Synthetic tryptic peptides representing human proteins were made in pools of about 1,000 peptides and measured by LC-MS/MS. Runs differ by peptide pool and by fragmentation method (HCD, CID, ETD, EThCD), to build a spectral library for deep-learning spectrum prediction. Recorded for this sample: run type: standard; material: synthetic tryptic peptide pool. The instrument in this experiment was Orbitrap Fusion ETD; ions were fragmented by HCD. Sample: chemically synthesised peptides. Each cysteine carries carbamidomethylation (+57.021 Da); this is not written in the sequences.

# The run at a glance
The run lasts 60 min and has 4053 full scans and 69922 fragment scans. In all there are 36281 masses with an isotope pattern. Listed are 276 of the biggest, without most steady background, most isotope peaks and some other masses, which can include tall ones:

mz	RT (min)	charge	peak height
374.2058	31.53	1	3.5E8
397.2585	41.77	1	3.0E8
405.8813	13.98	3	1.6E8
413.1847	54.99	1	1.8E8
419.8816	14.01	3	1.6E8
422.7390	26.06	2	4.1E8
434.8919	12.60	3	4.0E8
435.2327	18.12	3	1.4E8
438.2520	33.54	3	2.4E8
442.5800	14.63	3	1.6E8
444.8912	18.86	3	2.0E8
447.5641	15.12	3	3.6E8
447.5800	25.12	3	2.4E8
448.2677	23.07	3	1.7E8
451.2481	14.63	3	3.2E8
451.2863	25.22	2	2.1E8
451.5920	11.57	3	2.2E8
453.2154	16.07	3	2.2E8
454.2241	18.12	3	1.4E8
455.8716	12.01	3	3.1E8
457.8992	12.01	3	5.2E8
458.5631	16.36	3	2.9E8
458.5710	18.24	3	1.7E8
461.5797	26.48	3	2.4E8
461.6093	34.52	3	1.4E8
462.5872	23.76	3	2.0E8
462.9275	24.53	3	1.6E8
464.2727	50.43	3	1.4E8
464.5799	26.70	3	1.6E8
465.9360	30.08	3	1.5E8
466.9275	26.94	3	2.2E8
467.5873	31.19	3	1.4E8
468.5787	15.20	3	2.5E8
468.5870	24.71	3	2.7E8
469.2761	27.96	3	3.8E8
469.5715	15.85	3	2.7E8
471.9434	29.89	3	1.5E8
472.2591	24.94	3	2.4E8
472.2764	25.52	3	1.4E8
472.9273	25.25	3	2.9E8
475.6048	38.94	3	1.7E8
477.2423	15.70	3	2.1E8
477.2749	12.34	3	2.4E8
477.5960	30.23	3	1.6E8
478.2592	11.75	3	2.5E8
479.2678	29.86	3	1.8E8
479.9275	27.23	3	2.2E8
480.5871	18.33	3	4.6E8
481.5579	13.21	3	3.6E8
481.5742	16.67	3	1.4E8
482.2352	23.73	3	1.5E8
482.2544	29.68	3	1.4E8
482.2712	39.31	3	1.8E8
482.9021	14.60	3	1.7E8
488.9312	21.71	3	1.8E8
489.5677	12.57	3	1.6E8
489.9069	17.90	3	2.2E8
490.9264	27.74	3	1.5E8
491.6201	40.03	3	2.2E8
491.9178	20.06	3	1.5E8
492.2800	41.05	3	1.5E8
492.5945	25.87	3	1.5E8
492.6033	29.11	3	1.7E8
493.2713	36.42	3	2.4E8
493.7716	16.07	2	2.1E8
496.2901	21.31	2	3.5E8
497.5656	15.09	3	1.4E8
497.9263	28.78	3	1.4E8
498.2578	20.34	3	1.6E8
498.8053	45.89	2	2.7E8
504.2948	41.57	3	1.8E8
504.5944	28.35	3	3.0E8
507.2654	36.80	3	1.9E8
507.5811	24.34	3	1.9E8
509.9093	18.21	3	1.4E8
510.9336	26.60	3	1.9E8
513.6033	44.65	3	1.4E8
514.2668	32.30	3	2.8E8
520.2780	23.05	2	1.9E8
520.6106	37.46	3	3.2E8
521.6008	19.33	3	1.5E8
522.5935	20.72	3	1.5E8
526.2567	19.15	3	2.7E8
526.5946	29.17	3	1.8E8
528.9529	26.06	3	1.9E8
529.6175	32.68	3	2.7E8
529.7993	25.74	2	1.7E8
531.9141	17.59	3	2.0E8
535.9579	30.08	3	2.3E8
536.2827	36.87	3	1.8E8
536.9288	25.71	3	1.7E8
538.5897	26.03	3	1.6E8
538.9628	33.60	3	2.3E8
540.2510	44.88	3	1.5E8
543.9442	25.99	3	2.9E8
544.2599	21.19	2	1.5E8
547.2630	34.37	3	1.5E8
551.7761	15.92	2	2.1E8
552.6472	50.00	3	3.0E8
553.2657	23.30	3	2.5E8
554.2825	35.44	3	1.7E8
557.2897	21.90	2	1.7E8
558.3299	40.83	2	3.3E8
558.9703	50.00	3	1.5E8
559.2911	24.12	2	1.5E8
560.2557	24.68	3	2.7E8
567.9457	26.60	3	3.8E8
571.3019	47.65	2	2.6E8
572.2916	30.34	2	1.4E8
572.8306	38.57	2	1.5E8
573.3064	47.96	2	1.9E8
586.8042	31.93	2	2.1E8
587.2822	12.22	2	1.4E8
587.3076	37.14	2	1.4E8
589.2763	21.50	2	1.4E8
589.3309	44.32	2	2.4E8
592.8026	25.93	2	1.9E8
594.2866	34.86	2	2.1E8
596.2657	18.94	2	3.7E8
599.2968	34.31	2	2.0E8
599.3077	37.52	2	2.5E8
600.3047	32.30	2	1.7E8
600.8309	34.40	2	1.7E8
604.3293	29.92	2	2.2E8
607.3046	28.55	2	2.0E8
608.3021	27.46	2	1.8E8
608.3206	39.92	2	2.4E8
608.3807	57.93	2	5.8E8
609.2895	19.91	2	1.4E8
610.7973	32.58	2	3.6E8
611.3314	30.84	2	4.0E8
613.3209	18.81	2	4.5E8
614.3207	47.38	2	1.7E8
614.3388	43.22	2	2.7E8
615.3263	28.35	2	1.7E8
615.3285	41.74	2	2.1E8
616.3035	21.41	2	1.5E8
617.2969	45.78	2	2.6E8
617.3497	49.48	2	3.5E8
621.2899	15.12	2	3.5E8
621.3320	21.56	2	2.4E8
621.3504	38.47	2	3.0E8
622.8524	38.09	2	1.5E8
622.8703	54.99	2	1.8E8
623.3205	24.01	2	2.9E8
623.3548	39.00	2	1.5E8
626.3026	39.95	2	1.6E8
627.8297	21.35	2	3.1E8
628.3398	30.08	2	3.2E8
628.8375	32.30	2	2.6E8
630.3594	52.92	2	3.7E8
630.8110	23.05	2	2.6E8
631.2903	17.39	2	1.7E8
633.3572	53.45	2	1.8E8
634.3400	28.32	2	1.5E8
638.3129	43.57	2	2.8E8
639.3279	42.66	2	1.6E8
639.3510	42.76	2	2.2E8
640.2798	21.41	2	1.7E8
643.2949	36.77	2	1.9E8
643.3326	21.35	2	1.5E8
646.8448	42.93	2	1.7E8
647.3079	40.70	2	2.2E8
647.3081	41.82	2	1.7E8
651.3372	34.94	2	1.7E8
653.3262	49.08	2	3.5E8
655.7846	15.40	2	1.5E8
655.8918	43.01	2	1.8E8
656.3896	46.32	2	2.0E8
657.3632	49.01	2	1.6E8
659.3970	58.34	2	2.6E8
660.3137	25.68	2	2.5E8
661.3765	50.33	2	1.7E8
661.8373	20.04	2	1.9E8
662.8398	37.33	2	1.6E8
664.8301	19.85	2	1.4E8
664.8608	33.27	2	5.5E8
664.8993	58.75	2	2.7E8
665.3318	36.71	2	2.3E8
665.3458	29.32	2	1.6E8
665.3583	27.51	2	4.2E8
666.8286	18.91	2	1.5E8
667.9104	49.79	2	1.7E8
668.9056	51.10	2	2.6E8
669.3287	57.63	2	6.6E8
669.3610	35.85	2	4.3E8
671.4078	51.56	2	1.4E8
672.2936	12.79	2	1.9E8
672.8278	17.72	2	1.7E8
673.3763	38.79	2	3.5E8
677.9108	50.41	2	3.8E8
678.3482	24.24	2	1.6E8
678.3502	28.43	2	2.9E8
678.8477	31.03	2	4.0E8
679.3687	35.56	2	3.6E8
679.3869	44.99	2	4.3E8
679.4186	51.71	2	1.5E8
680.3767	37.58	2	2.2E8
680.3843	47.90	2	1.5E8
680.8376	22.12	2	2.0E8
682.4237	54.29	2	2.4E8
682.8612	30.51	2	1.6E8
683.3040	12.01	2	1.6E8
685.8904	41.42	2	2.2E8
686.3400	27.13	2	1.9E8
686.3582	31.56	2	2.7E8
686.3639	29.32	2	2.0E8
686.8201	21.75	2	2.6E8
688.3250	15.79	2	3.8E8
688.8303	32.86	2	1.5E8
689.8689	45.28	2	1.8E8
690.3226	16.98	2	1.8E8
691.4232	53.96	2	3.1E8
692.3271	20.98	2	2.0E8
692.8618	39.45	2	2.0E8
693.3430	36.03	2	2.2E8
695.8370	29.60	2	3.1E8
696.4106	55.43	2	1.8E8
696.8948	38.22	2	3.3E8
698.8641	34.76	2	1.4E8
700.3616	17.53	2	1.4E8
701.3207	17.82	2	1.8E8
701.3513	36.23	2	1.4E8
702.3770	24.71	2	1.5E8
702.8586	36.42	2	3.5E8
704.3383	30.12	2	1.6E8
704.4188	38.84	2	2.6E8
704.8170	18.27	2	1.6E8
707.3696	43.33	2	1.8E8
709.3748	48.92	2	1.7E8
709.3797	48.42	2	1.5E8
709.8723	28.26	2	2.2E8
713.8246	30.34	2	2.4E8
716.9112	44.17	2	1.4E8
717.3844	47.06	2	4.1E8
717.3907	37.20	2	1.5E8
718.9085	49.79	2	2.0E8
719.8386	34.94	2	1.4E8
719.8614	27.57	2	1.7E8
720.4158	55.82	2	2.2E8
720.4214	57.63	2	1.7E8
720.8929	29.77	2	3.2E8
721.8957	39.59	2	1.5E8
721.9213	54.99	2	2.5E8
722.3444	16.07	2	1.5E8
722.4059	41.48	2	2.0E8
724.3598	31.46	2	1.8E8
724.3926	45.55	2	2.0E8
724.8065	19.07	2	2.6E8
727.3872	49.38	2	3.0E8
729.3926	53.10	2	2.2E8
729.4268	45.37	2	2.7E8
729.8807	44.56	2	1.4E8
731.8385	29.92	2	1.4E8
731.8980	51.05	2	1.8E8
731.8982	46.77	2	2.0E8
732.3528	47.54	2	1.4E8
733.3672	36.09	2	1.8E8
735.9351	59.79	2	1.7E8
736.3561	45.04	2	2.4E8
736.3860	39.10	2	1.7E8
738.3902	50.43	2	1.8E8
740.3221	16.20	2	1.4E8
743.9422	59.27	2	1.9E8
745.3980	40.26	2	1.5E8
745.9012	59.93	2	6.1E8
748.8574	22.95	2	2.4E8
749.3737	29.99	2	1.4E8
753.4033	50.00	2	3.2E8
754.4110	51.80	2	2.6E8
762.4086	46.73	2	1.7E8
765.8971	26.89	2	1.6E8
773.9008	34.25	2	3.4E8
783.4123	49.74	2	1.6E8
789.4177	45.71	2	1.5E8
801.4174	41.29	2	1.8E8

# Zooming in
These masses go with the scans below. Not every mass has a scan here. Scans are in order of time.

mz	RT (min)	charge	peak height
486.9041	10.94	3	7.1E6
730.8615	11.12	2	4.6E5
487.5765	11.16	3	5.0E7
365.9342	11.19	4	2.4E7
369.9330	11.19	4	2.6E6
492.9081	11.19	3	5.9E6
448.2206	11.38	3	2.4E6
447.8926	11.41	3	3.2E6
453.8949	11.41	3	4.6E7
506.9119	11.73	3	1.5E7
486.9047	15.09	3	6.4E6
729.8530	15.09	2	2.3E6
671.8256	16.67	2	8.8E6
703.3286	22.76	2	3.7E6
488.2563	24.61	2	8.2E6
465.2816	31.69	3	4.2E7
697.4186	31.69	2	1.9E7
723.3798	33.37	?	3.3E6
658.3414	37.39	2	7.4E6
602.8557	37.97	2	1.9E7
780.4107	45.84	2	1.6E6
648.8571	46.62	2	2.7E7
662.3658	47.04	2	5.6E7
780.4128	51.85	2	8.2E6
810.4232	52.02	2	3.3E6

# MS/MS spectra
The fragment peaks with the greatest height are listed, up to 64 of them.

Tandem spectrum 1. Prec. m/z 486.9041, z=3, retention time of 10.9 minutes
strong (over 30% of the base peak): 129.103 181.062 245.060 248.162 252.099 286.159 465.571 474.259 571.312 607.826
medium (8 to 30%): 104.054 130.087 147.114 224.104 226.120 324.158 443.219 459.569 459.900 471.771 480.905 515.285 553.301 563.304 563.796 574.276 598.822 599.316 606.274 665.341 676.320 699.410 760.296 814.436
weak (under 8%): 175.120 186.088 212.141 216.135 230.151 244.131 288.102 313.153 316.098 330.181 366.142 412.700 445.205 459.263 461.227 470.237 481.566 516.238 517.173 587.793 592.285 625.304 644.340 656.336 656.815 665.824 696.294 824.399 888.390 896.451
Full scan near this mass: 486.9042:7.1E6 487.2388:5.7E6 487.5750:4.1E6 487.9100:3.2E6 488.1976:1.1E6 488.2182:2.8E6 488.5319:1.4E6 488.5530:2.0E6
Rank 1: M[Oxidation]D[Dehydrated]ANSKDKPPETK (high)
Fragment assignments:
465.571,p-CH4SO^3+
571.312,y5
181.062,b2-CH4SO
607.826,y11^2+
248.162,y2
129.103,y1-H2O
245.060,b2
286.159,y5^2+
474.259,y4
252.099,b3-CH4SO
147.114,y1
515.285,y9^2+
814.436,y7
563.796,y10-NH3^2+
480.905,p-H2O^3+
599.316,y11-NH3^2+
606.274,b11^2+
130.087,y1-NH3
563.304,y10-H2O^2+
699.410,y6
598.822,y11-H2O^2+
760.296,b7
553.301,y5-H2O
324.158,int PPE
104.054,imm. M
471.771,y8^2+
445.205,int NSKD
316.098,b3
696.294,b7-CH4SO
459.263,int SKDK
230.151,y2-H2O
216.135,int SK
888.390,b8
824.399,b8-CH4SO
656.336,y12^2+
186.088,int AN
517.173,b5
244.131,int KD
330.181,int NSK
366.142,b4-CH4SO
288.102,a3

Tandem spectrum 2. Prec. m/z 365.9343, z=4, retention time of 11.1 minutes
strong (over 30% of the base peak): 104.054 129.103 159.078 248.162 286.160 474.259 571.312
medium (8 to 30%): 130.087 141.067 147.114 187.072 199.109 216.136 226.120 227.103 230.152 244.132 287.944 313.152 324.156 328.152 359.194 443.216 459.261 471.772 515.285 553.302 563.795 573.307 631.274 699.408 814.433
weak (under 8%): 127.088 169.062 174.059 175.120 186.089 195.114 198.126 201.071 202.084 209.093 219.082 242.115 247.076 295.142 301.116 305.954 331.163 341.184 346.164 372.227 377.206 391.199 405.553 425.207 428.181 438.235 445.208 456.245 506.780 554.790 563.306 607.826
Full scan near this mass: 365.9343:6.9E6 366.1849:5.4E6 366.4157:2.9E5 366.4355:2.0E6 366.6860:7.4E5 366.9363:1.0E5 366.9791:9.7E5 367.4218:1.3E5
Against scan 1, the neutral mass is about 2.02 Da heavier. Recurring here: scan 1's y4, y5, y5^2+, y6, y7, y8^2+, y9^2+ and y11^2+. Shifted by that mass: that scan's b2 to 247.076.
Rank 1: MDANSKDKPPETK (very high)
Fragment assignments:
571.312,y5
129.103,y1-H2O
159.078,int DA-CO
104.054,imm. M
248.162,y2
474.259,y4
286.160,y5^2+
515.285,y9^2+
147.114,y1
187.072,int DA
814.433,y7
359.194,y3-H2O
130.087,y1-NH3
553.302,y5-H2O
227.103,int PE
216.136,int SK
563.795,y10-NH3^2+
324.156,int PPE
313.152,int SKD-H2O
244.132,int KD
699.408,y6
328.152,int PET
230.152,y2-H2O
459.261,int SKDK
199.109,int PE-CO
471.772,y8^2+
445.208,int NSKD
186.089,int AN
331.163,int SKD
195.114,int PP
425.207,int PPET
563.306,y10-H2O^2+
377.206,y3
456.245,y4-H2O
372.227,int KDK
198.126,int SK-H2O
438.235,int DKPP
209.093,int PE-H2O
341.184,int DKP
219.082,a2
405.553,y11^3+
247.076,b2
607.826,y11^2+
301.116,int DAN
202.084,int NS

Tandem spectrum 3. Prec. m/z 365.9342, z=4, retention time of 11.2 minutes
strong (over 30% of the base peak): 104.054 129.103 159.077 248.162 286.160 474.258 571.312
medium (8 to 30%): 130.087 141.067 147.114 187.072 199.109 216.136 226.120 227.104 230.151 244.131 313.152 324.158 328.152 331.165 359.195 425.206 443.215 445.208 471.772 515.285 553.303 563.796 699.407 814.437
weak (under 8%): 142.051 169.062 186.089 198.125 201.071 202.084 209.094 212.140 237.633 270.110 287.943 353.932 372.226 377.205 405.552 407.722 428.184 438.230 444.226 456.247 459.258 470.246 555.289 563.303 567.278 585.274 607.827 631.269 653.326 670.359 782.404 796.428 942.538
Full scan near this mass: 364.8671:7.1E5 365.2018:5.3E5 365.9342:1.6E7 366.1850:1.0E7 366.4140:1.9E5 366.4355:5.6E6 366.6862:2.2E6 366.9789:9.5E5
The same precursor as scan 2 and at about the same time. The peaks in common include scan 2's y5, y5^2+, y6, y7, y8^2+, y9^2+, y11^2+ and y11^3+.
Rank 1: MDANSKDKPPETK (very high)
Fragment assignments:
129.103,y1-H2O
571.312,y5
159.077,int DA-CO
104.054,imm. M
474.258,y4
248.162,y2
286.160,y5^2+
515.285,y9^2+
187.072,int DA
147.114,y1
814.437,y7
130.087,y1-NH3
553.303,y5-H2O
216.136,int SK
359.195,y3-H2O
324.158,int PPE
227.104,int PE
328.152,int PET
563.796,y10-NH3^2+
230.151,y2-H2O
244.131,int KD
699.407,y6
313.152,int SKD-H2O
331.165,int SKD
471.772,y8^2+
199.109,int PE-CO
445.208,int NSKD
425.206,int PPET
377.205,y3
459.258,int SKDK
456.247,y4-H2O
372.226,int KDK
198.125,int SK-H2O
405.552,y11^3+
186.089,int AN
607.827,y11^2+
563.303,y10-H2O^2+
438.230,int DKPP
202.084,int NS
209.094,int PE-H2O
407.722,y7^2+
237.633,y4^2+
796.428,y7-H2O
942.538,y8

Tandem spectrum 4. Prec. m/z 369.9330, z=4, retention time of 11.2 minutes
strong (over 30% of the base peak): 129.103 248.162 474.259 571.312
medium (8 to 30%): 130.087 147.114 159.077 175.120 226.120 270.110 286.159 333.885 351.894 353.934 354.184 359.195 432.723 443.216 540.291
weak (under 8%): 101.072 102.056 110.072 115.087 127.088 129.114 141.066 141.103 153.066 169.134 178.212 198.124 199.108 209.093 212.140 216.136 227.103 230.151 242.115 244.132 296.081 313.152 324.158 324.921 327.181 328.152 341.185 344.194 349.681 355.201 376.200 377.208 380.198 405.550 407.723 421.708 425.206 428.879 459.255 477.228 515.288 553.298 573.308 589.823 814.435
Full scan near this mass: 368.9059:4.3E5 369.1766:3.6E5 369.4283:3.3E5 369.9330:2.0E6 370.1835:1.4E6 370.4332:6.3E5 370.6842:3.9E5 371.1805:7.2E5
Compared with scan 2, this peptide measures about 15.99 Da heavier. Shared peaks include that scan's y2, y3, y4, y5, y5^2+, y7, y9^2+ and y11^3+.
Rank 1: M[Oxidation]DANSKDKPPETK (very high)
Fragment assignments:
129.103,y1-H2O
571.312,y5
474.259,y4
248.162,y2
286.159,y5^2+
353.934,p-CH4SO^4+
359.195,y3-H2O
147.114,y1
130.087,y1-NH3
354.184,p-CH4SO^4+ isotope
270.110,b3-CH4SO
324.158,int PPE
230.151,y2-H2O
328.152,int PET
425.206,int PPET
515.288,y9^2+
405.550,y11^3+
814.435,y7
407.723,y7^2+
341.185,int DKP
459.255,int SKDK
553.298,y5-H2O
102.056,imm. E
377.208,y3

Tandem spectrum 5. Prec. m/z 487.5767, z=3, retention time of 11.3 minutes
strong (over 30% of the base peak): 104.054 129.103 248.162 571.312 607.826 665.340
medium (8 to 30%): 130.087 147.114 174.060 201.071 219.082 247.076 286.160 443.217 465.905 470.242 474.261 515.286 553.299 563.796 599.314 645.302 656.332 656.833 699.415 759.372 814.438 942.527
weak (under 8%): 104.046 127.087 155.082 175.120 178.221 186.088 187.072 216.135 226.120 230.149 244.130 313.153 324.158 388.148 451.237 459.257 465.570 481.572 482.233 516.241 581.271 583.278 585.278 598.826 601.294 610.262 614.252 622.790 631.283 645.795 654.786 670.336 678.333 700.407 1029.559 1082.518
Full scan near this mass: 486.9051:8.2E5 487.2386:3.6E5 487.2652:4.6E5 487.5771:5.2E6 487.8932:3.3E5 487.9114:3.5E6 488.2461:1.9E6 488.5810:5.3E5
The same neutral mass as scan 2, in a different charge state and at about the same time. Recurring here: scan 2's y2, y4, y5, y5^2+, y6, y7, y9^2+ and y11^2+.
Rank 1: MDANSKDKPPETK (very high)
Fragment assignments:
665.340,y12^2+
571.312,y5
104.054,imm. M
607.826,y11^2+
248.162,y2
129.103,y1-H2O
656.833,y12-NH3^2+
247.076,b2
474.261,y4
656.332,y12-H2O^2+
814.438,y7
286.160,y5^2+
147.114,y1
699.415,y6
515.286,y9^2+
219.082,a2
130.087,y1-NH3
553.299,y5-H2O
942.527,y8
599.314,y11-NH3^2+
563.796,y10-NH3^2+
216.135,int SK
1029.559,y9
324.158,int PPE
481.572,p-H2O^3+
187.072,int DA
186.088,int AN
700.407,y6 isotope
459.257,int SKDK
230.149,y2-H2O
388.148,int DANS
598.826,y11-H2O^2+
244.130,int KD

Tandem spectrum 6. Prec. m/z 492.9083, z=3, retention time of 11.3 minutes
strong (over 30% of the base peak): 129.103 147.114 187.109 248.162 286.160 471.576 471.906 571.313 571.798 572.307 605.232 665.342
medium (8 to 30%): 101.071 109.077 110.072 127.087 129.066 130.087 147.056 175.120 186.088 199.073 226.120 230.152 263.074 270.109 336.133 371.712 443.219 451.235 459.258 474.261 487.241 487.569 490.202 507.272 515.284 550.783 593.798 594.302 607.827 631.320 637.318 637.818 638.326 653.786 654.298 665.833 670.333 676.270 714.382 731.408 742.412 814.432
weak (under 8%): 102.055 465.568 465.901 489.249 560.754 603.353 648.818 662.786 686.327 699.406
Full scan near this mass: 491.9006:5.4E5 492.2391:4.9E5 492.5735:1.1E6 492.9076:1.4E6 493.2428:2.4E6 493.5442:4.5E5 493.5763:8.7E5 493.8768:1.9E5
Same neutral mass as scan 4, at another charge and at about the same time. Shared peaks include that scan's y1, y2, y4, y5, y5^2+, y7 and y9^2+.
Rank 1: M[Oxidation]DANSKDKPPETK (very high)
Fragment assignments:
129.103,y1-H2O
571.313,y5
471.906,p-CH4SO^3+ isotope
248.162,y2
471.576,p-CH4SO^3+
572.307,y10^2+
286.160,y5^2+
665.342,y12^2+
147.114,y1
474.261,y4
487.569,p-NH3^3+ isotope
515.284,y9^2+
607.827,y11^2+
665.833,y12^2+ isotope
130.087,y1-NH3
459.258,int SKDK
487.241,p-NH3^3+
270.109,b3-CH4SO
199.073,b2-CH4SO
263.074,b2
230.152,y2-H2O
814.432,y7
699.406,y6
102.055,imm. E

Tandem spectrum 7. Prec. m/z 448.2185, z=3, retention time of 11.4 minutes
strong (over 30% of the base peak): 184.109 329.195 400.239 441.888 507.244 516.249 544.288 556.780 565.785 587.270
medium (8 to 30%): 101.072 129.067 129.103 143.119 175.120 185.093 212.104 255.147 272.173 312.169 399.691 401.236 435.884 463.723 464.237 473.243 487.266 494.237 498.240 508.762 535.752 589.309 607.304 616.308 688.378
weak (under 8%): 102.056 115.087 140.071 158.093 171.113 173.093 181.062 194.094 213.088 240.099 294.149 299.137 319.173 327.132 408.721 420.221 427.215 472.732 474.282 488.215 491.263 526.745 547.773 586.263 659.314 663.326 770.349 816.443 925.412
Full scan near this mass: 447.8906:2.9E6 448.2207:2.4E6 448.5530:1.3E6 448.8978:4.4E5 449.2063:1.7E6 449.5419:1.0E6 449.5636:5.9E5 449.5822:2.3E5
Rank 1: [Gln->pyro-Glu]-QTVSREDGSAGPR (very high)
Fragment assignments:
507.244,y10-H2O^2+
556.780,y11-H2O^2+
565.785,y11^2+
329.195,y3
516.249,y10^2+
544.288,y6
607.304,y12-H2O^2+
175.120,y1
255.147,y2-NH3
101.072,imm. Q
487.266,y5
616.308,y12^2+
272.173,y2
312.169,y3-NH3
129.067,int AG
463.723,y9-H2O^2+
185.093,a2
294.149,b3-H2O
102.056,imm. E
659.314,y7
925.412,b9-H2O
158.093,y1-NH3
770.349,y8-H2O
213.088,b2
488.215,int SRED
472.732,y9^2+

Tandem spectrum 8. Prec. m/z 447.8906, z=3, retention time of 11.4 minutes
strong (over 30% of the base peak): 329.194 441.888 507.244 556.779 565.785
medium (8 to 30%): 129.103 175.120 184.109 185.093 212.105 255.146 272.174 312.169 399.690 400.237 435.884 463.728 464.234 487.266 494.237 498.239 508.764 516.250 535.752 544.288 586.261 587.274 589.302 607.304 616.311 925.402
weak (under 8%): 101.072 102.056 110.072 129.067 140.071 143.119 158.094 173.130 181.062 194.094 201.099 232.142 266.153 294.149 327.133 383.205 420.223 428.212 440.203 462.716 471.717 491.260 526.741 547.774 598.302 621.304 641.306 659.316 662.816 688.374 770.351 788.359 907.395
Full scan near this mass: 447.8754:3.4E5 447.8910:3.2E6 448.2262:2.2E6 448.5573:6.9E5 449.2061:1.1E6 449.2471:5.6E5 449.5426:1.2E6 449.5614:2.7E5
Rank 1: no peptide assigned

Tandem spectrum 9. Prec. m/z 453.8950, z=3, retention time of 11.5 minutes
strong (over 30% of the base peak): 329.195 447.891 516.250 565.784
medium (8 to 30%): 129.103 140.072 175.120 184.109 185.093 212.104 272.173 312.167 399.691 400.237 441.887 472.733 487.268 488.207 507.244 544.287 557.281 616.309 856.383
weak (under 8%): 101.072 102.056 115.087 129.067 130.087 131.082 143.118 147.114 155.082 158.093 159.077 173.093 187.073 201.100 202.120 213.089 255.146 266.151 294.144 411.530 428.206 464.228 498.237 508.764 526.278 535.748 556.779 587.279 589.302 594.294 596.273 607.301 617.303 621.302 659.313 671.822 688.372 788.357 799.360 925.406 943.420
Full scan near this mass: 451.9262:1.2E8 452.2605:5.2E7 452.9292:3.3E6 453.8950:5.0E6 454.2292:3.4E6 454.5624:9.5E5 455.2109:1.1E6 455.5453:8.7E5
Compared with scan 7, the neutral mass is about 17.03 Da heavier. Shared peaks include scan 7's y1, y2, y5, y6, y7, y9^2+, y11^2+ and y12^2+.
Rank 1: QTVSREDGSAGPR (very high)
Fragment assignments:
447.891,p-H2O^3+
516.250,b10^2+
565.784,y11^2+
616.309,y12^2+
544.287,y6
400.237,y4
507.244,b10-H2O^2+
175.120,y1
487.268,y5
399.691,b7-H2O^2+
488.207,int SRED
472.733,y9^2+
272.173,y2
856.383,b8-NH3
212.104,b2-H2O
255.146,y2-NH3
101.072,a1
659.313,y7
799.360,b7-NH3
102.056,imm. E
535.748,b11-H2O^2+
788.357,y8
213.089,b2-NH3
556.779,y11-H2O^2+
129.067,int AG
155.082,int GP
131.082,int SA-CO
607.301,y12-H2O^2+
943.420,b9-NH3
159.077,int SA
158.093,y1-NH3
428.206,b8-H2O^2+
526.278,y6-H2O
202.120,a2

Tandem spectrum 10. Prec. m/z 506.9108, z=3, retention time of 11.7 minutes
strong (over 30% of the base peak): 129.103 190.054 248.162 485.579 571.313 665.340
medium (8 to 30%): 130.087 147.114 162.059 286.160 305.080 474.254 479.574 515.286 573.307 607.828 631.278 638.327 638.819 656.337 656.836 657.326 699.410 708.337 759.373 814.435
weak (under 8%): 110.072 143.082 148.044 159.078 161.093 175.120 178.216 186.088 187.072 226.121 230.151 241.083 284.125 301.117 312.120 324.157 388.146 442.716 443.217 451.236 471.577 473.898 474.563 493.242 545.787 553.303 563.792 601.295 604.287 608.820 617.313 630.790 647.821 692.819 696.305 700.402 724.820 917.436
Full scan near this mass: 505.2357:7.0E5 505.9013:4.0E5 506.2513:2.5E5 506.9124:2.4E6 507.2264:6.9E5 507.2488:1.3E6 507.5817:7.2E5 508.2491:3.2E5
Compared with scan 6, this peptide measures about 42.01 Da heavier. Shared peaks include scan 6's y4, y5, y5^2+, y6, y7, y9^2+, y11^2+ and y12^2+. Shifted by that mass: scan 6's b2 to 305.080.
Rank 1: [Acetyl]-M[Oxidation]DANSKDKPPETK (very high)
Fragment assignments:
665.340,y12^2+
190.054,b1
571.313,y5
129.103,y1-H2O
248.162,y2
485.579,p-CH4SO^3+
607.828,y11^2+
656.836,y12-H2O^2+ isotope
474.254,y4
286.160,y5^2+
147.114,y1
656.337,y12-H2O^2+
814.435,y7
699.410,y6
305.080,b2
130.087,y1-NH3
162.059,a1
515.286,y9^2+
230.151,y2-H2O
187.072,int DA
563.792,y10-NH3^2+
159.078,int DA-CO
241.083,b2-CH4SO
312.120,b3-CH4SO
324.157,int PPE
388.146,int DANS
700.402,y6 isotope
301.117,int DAN
553.303,y5-H2O
186.088,int AN

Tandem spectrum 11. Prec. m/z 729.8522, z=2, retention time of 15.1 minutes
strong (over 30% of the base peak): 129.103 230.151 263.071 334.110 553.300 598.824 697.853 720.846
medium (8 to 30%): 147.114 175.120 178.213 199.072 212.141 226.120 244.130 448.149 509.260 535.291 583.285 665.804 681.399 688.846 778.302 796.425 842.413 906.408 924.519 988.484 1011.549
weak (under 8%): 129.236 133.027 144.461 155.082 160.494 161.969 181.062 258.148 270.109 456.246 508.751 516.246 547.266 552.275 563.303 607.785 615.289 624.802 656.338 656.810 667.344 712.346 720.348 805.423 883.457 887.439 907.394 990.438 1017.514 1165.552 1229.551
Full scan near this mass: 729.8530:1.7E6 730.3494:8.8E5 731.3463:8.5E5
Relative to scan 4, this peptide measures about 18.01 Da lighter. Shared peaks include that scan's y1. Moved by the same mass: scan 4's y2 to 230.151, y4 to 456.246, y5 to 553.300, y7 to 796.425.
Rank 1: M[Oxidation]DANSKDKPPET[Dehydrated]K (high)
Fragment assignments:
129.103,y1-H2O
553.300,y5
697.853,p-CH4SO^2+
720.846,p-H2O^2+
263.071,b2
230.151,y2
334.110,b3
598.824,y11^2+
842.413,b8-CH4SO
1011.549,y9
906.408,b8
796.425,y7
681.399,y6
448.149,b4
778.302,b7
924.519,y8
244.130,int KD
199.072,b2-CH4SO
147.114,y1
212.141,y2-H2O
535.291,y5-H2O
1229.551,b11
456.246,y4
563.303,y10^2+
1165.552,b11-CH4SO
656.810,b12^2+
615.289,b11^2+
656.338,y12^2+
270.109,b3-CH4SO

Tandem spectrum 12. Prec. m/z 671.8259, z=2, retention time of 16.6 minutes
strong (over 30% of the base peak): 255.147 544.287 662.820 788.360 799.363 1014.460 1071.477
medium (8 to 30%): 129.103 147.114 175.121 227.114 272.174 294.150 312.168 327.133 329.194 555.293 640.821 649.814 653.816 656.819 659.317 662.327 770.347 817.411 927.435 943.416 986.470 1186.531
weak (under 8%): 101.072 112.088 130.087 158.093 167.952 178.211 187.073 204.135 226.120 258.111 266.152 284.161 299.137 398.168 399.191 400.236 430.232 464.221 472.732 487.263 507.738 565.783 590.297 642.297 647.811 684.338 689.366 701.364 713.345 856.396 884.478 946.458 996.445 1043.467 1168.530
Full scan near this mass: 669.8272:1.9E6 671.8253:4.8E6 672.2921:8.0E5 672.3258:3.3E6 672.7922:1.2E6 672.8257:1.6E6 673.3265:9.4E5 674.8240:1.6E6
Same neutral mass as scan 7, at another charge, but 5 min later. The peaks in common include scan 7's y1, y2, y3, y5, y6, y7, y9^2+ and y11^2+.
Rank 1: [Gln->pyro-Glu]-QTVSREDGSAGPR (very high)
Fragment assignments:
544.287,y6
799.363,b7
662.820,p-H2O^2+
1014.460,b10
1071.477,b11
788.360,y8
255.147,y2-NH3
659.317,y7
986.470,a10
175.121,y1
272.174,y2
555.293,b5
943.416,b9
329.194,y3
294.150,b3-H2O
927.435,y9-NH3
770.347,y8-H2O
1168.530,b12
400.236,y4
565.783,y11^2+
507.738,b10^2+
158.093,y1-NH3
464.221,y9-NH3^2+
996.445,b10-H2O
642.297,y7-NH3
684.338,b6
399.191,b4
112.088,imm. R-NH3
284.161,a3
226.120,int AGP
472.732,y9^2+
856.396,b8
487.263,y5
101.072,imm. Q

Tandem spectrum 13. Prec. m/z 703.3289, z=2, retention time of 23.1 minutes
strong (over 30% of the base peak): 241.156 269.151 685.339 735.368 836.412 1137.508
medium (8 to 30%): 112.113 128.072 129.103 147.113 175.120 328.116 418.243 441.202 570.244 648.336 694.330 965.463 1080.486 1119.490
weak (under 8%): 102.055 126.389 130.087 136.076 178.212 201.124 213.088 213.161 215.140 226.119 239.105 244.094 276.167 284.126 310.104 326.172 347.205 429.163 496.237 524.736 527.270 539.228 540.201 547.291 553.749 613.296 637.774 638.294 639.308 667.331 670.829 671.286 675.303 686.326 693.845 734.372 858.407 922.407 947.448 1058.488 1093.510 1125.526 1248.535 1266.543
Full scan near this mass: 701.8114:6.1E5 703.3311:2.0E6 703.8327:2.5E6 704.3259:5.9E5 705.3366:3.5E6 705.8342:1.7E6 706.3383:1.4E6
Rank 1: [Delta:H(2)C(2)]-IEGDETSTEAATR (moderate)
Fragment assignments:
1137.508,y11
241.156,a2
269.151,b2
836.412,y8
735.368,y7
965.463,y9
175.120,y1
441.202,b4
694.330,p-H2O^2+
418.243,y4
1080.486,y10
1119.490,y11-H2O
648.336,y6
112.113,a1
570.244,b5
326.172,b3
947.448,y9-H2O
1266.543,y12
671.286,b6
347.205,y3
547.291,y5
1248.535,y12-H2O
102.055,imm. E
276.167,y2

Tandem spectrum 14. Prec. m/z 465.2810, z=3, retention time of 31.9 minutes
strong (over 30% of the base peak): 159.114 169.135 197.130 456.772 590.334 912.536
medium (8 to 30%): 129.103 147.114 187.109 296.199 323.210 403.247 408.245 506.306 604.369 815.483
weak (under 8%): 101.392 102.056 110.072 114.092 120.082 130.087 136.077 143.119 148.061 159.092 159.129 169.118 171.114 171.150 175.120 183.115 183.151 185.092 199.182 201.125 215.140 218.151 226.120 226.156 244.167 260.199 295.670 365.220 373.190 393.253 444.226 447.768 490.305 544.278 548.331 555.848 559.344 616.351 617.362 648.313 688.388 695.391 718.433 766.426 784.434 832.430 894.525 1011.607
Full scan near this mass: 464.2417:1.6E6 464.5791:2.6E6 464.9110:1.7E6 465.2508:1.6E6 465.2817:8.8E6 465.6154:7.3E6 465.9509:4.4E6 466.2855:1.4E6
Rank 1: SVPVVPPKPQFAK (very high)
Fragment assignments:
456.772,y8^2+
159.114,a2
197.130,int VP
912.536,y8
169.135,int VP-CO
590.334,y5
815.483,y7
296.199,int VPV
129.103,y1-H2O
187.109,b2
506.306,y9^2+
403.247,y11^3+
604.369,y11^2+
147.114,y1
323.210,int PPK
408.245,y7^2+
1011.607,y9
295.670,y5^2+
393.253,int PVVP
130.087,y1-NH3
718.433,y6
226.156,int PK
120.082,imm. F
201.125,y2-NH3
183.115,y3^2+
226.120,int PQ
365.220,y3
218.151,y2
373.190,int PQF
695.391,int PPKPQF
490.305,int PVVPP
444.226,int PQFA
548.331,int PPKPQ
555.848,y10^2+

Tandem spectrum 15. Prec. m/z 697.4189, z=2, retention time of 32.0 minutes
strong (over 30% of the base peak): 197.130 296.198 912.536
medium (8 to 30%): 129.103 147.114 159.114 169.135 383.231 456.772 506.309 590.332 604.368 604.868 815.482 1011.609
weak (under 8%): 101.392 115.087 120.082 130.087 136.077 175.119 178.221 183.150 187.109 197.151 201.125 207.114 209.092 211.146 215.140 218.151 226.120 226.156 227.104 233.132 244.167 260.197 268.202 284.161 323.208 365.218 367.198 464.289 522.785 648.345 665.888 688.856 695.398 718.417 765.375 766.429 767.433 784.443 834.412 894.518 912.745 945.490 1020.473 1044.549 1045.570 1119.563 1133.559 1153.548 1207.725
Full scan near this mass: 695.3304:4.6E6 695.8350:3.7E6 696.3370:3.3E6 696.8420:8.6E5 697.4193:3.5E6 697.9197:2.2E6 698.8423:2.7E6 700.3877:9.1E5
Same neutral mass as scan 14, in a different charge state and at about the same time. Shared peaks include that scan's y3, y5, y7, y8, y8^2+, y9, y9^2+ and y11^2+.
Rank 1: SVPVVPPKPQFAK (very high)
Fragment assignments:
912.536,y8
197.130,int VP
296.198,int VPV
456.772,y8^2+
604.868,y11^2+ isotope
169.135,int VP-CO
604.368,y11^2+
590.332,y5
129.103,y1-H2O
159.114,a2
1011.609,y9
147.114,y1
383.231,b4
815.482,y7
506.309,y9^2+
284.161,b3
365.218,y3
226.120,int PQ
187.109,b2
1207.725,y11
323.208,int PPK
130.087,y1-NH3
695.398,int PPKPQF
218.151,y2
120.082,imm. F
201.125,y2-NH3
464.289,b5-H2O
226.156,int PK

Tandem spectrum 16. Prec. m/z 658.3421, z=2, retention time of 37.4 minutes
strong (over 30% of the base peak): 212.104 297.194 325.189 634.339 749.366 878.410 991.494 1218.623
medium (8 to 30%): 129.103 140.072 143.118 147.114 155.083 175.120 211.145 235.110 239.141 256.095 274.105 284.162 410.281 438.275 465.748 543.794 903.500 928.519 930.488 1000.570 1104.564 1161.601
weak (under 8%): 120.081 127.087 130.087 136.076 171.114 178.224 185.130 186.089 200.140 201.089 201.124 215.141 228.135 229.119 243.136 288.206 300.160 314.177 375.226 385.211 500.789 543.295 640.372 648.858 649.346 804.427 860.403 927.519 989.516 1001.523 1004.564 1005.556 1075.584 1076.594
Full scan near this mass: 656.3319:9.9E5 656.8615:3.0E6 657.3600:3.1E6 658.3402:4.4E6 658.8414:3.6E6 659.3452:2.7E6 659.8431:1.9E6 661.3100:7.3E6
Rank 1: PGGIIEDSCVLR (very high)
Fragment assignments:
991.494,y8
878.410,y7
297.194,a4
212.104,b3
325.189,b4
1218.623,y11
749.366,y6
634.339,y5
155.083,b2
175.120,y1
1161.601,y10
438.275,b5
543.794,y9-H2O^2+
410.281,a5
143.118,int GI-CO
127.087,a2
288.206,y2
215.141,int IE-CO
860.403,y7-H2O
171.114,int GI
243.136,int IE
228.135,int GGI

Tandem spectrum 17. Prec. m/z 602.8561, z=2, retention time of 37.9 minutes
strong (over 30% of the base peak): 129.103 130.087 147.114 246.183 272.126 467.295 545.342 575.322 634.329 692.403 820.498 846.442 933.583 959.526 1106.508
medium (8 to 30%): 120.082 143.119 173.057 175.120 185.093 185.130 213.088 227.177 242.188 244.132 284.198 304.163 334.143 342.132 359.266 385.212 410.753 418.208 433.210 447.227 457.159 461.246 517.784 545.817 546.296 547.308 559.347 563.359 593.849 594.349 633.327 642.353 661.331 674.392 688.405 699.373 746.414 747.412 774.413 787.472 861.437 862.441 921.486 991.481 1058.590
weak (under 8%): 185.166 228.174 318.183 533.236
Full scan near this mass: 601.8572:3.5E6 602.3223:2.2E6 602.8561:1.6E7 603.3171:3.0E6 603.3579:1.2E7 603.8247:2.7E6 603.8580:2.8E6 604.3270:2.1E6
Rank 1: DGVLKEGFLVK (very high)
Fragment assignments:
272.126,b3
820.498,y7
147.114,y1
933.583,y8
129.103,y1-H2O
692.403,y6
545.342,y10^2+
959.526,b9
467.295,y8^2+
846.442,b8
246.183,y2
130.087,y1-NH3
674.392,y6-H2O
563.359,y5
244.132,a3
594.349,p-H2O^2+ isotope
242.188,int LK
593.849,p-H2O^2+
1058.590,b10
410.753,y7^2+
642.353,b6
120.082,imm. F
385.212,b4
173.057,b2
447.227,int EGFL
334.143,int EGF
699.373,b7
359.266,y3
318.183,int GFL
228.174,y2-H2O

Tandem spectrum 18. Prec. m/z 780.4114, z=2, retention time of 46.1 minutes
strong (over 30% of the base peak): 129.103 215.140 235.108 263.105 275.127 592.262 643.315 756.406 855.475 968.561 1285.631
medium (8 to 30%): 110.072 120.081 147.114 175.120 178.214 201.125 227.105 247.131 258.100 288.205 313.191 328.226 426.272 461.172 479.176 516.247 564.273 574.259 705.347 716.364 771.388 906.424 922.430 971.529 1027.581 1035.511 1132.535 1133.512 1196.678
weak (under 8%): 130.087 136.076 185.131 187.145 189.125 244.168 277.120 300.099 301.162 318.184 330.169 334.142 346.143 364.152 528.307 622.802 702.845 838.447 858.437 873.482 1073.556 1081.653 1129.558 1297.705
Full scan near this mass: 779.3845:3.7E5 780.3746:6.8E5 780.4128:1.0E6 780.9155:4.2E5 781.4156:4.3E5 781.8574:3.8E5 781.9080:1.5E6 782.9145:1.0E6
Rank 1: DFTDLIVINED[Dehydrated]RK (low); else DFTDLIVINE[Dehydrated]DRK (very low)
The site of the modification is ambiguous.
Fragment assignments under the best match:
855.475,y7
756.406,y6
968.561,y8
643.315,y5
129.103,y1-H2O
263.105,b2
592.262,b5
235.108,a2
479.176,b4
147.114,y1
120.081,imm. F
1196.678,y10
564.273,a5
771.388,p-H2O^2+
574.259,b5-H2O
461.172,b4-H2O
705.347,b6
364.152,b3
330.169,int TDL
1297.705,y11
130.087,y1-NH3
346.143,b3-H2O
838.447,y7-NH3
1081.653,y9

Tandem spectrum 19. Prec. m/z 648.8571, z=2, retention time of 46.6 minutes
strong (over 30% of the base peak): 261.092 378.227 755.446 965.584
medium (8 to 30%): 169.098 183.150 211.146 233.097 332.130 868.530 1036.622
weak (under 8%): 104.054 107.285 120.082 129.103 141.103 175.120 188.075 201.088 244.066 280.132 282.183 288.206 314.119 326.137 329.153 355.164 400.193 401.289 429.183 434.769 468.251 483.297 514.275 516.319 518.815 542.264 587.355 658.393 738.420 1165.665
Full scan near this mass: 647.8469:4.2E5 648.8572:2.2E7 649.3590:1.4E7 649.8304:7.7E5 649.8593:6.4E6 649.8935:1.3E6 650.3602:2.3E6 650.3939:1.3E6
Rank 1: MEAPLRPAADIL (low); else MEAPLPRAADIL (very low)
The peaks leave doubt about the order of one residue pair.
Fragment assignments under the best match:
755.446,y7
965.584,y9
261.092,b2
378.227,y7^2+
332.130,b3
1036.622,y10
183.150,int PL-CO
233.097,a2
211.146,int PL
169.098,int AP
868.530,y8
104.054,imm. M
282.183,int APL
518.815,y10^2+
429.183,b4
141.103,int AP-CO
483.297,y9^2+
1165.665,y11
434.769,y8^2+
514.275,a5
542.264,b5
738.420,y7-NH3
355.164,int PAAD
468.251,int PAADI
314.119,b3-H2O
201.088,int EA

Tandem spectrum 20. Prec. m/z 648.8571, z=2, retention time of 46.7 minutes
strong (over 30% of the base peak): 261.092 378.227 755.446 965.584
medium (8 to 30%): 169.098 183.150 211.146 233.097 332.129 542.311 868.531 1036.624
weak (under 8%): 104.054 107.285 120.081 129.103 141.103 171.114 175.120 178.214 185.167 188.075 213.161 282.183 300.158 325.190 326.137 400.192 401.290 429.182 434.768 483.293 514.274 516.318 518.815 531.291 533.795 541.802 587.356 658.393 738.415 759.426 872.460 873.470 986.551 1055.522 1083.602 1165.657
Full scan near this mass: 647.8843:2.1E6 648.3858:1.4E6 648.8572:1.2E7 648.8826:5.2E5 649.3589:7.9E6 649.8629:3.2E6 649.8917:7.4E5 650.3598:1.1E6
Rank 1: MEAPLRPAADIL (low); else MEAPLPRAADIL (very low)
The peaks leave doubt about the order of one residue pair.
Fragment assignments under the best match:
755.446,y7
965.584,y9
261.092,b2
378.227,y7^2+
183.150,int PL-CO
1036.624,y10
332.129,b3
233.097,a2
211.146,int PL
169.098,int AP
868.531,y8
104.054,imm. M
282.183,int APL
518.815,y10^2+
429.182,b4
141.103,int AP-CO
434.768,y8^2+
1165.657,y11
483.293,y9^2+
300.158,int ADI
738.415,y7-NH3

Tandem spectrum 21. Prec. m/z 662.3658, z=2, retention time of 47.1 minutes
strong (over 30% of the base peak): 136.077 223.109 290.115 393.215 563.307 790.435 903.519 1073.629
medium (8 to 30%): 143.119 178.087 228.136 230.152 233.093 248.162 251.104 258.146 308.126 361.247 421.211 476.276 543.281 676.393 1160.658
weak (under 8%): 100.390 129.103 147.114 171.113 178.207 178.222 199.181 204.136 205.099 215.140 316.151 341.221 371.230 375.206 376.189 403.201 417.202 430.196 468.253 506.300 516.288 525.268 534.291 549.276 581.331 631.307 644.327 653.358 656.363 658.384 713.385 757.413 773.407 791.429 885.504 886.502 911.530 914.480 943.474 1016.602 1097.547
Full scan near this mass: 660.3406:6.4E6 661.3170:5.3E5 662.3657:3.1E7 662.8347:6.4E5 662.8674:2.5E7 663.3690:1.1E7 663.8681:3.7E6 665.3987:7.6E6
Rank 1: YSGILNLSDITK (very high)
Fragment assignments:
903.519,y8
136.077,imm. Y
790.435,y7
290.115,b3-H2O
1073.629,y10
393.215,a4
223.109,a2
563.307,y5
308.126,b3
251.104,b2
1160.658,y11
676.393,y6
248.162,y2
143.119,int GI-CO
258.146,int SGI
361.247,y3
476.276,y4
233.093,b2-H2O
230.152,y2-H2O
421.211,b4
228.136,int LN
147.114,y1
1016.602,y9
791.429,y7 isotope
430.196,int NLSD
773.407,y7-NH3
886.502,y8-NH3
506.300,a5
371.230,int SGIL
129.103,y1-H2O
316.151,int LSD
631.307,b6-NH3
403.201,b4-H2O
171.113,int GI
417.202,int SDIT
653.358,p-H2O^2+
341.221,int ILN
215.140,int IT
534.291,b5
885.504,y8-H2O
658.384,y6-H2O
516.288,b5-H2O

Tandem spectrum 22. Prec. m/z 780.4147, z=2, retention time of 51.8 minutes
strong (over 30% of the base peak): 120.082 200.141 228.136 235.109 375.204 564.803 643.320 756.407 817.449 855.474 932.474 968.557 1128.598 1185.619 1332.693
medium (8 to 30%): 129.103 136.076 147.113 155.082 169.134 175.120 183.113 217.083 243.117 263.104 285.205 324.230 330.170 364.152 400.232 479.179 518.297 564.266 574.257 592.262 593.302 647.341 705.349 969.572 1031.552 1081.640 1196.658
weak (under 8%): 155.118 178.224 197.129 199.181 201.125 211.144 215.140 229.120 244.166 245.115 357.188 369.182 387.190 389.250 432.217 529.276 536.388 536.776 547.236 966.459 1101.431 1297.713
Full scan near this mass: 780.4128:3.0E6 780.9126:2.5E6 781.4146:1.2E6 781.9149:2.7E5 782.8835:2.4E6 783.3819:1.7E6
Rank 1: DFTDLIVINED[Dehydrated]RK (low)
Fragment assignments:
855.474,y7
200.141,int IN-CO
756.407,y6
968.557,y8
120.082,imm. F
228.136,int IN
235.109,a2
643.320,y5
263.104,b2
479.179,b4
592.262,b5
129.103,y1-H2O
1031.552,b9
969.572,y8 isotope
330.170,int TDL
705.349,b6
1196.658,y10
285.205,y2-H2O
1081.640,y9
400.232,y3
564.266,a5
364.152,b3
147.113,y1
574.257,b5-H2O
217.083,int TD
229.120,int DL
529.276,y4
1297.713,y11
201.125,int DL-CO

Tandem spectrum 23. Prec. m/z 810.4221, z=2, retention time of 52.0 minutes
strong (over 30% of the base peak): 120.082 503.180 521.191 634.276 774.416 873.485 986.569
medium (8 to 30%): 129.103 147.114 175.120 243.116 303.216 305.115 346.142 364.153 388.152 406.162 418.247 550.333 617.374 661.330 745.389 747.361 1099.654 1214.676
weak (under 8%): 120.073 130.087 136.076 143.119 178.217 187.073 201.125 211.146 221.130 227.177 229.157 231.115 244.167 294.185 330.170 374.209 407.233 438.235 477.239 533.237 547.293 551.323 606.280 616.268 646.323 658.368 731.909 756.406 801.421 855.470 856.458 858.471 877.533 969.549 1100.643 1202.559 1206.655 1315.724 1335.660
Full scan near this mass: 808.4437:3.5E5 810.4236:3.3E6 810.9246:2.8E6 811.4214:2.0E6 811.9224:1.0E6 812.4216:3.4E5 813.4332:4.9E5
Rank 1: [Acetyl]-DFTDLIVINEDRK (high)
Fragment assignments:
873.485,y7
986.569,y8
503.180,b4-H2O
774.416,y6
521.191,b4
120.082,imm. F
634.276,b5
305.115,b2
661.330,y5
388.152,b3-H2O
303.216,y2
1214.676,y10
1099.654,y9
364.153,int FTD
129.103,y1-H2O
346.142,int FTD-H2O
747.361,b6
406.162,b3
147.114,y1
550.333,y9^2+
418.247,y3
1315.724,y11
856.458,y7-NH3
969.549,y8-NH3
801.421,p-H2O^2+
606.280,a5
1100.643,y9 isotope
731.909,y12^2+
330.170,int TDL
658.368,y11^2+
616.268,b5-H2O
130.087,y1-NH3
855.470,y7-H2O
756.406,y6-H2O
227.177,int LI
477.239,int FTDL

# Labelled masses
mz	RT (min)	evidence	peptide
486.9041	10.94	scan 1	M[Oxidation]D[Dehydrated]ANSKDKPPETK
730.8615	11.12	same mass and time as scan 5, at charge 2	MDANSKDKPPETK
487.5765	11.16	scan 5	MDANSKDKPPETK
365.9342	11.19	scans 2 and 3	MDANSKDKPPETK
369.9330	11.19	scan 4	M[Oxidation]DANSKDKPPETK
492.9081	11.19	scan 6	M[Oxidation]DANSKDKPPETK
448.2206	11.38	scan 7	[Gln->pyro-Glu]-QTVSREDGSAGPR
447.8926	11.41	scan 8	unknown
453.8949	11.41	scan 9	QTVSREDGSAGPR
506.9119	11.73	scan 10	[Acetyl]-M[Oxidation]DANSKDKPPETK
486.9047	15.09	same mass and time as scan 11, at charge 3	M[Oxidation]DANSKDKPPET[Dehydrated]K
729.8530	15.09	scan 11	M[Oxidation]DANSKDKPPET[Dehydrated]K
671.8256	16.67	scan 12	[Gln->pyro-Glu]-QTVSREDGSAGPR
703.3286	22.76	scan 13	[Delta:H(2)C(2)]-IEGDETSTEAATR (uncertain)
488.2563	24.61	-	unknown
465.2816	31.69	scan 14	SVPVVPPKPQFAK
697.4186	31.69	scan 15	SVPVVPPKPQFAK
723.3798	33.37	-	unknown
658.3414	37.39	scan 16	PGGIIEDSCVLR
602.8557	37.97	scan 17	DGVLKEGFLVK
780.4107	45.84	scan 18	DFTDLIVINED[Dehydrated]RK (site uncertain)
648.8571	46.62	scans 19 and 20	MEAPLRPAADIL (uncertain)
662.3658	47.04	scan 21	YSGILNLSDITK
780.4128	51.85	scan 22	DFTDLIVINED[Dehydrated]RK (only a guess)
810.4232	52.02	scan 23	[Acetyl]-DFTDLIVINEDRK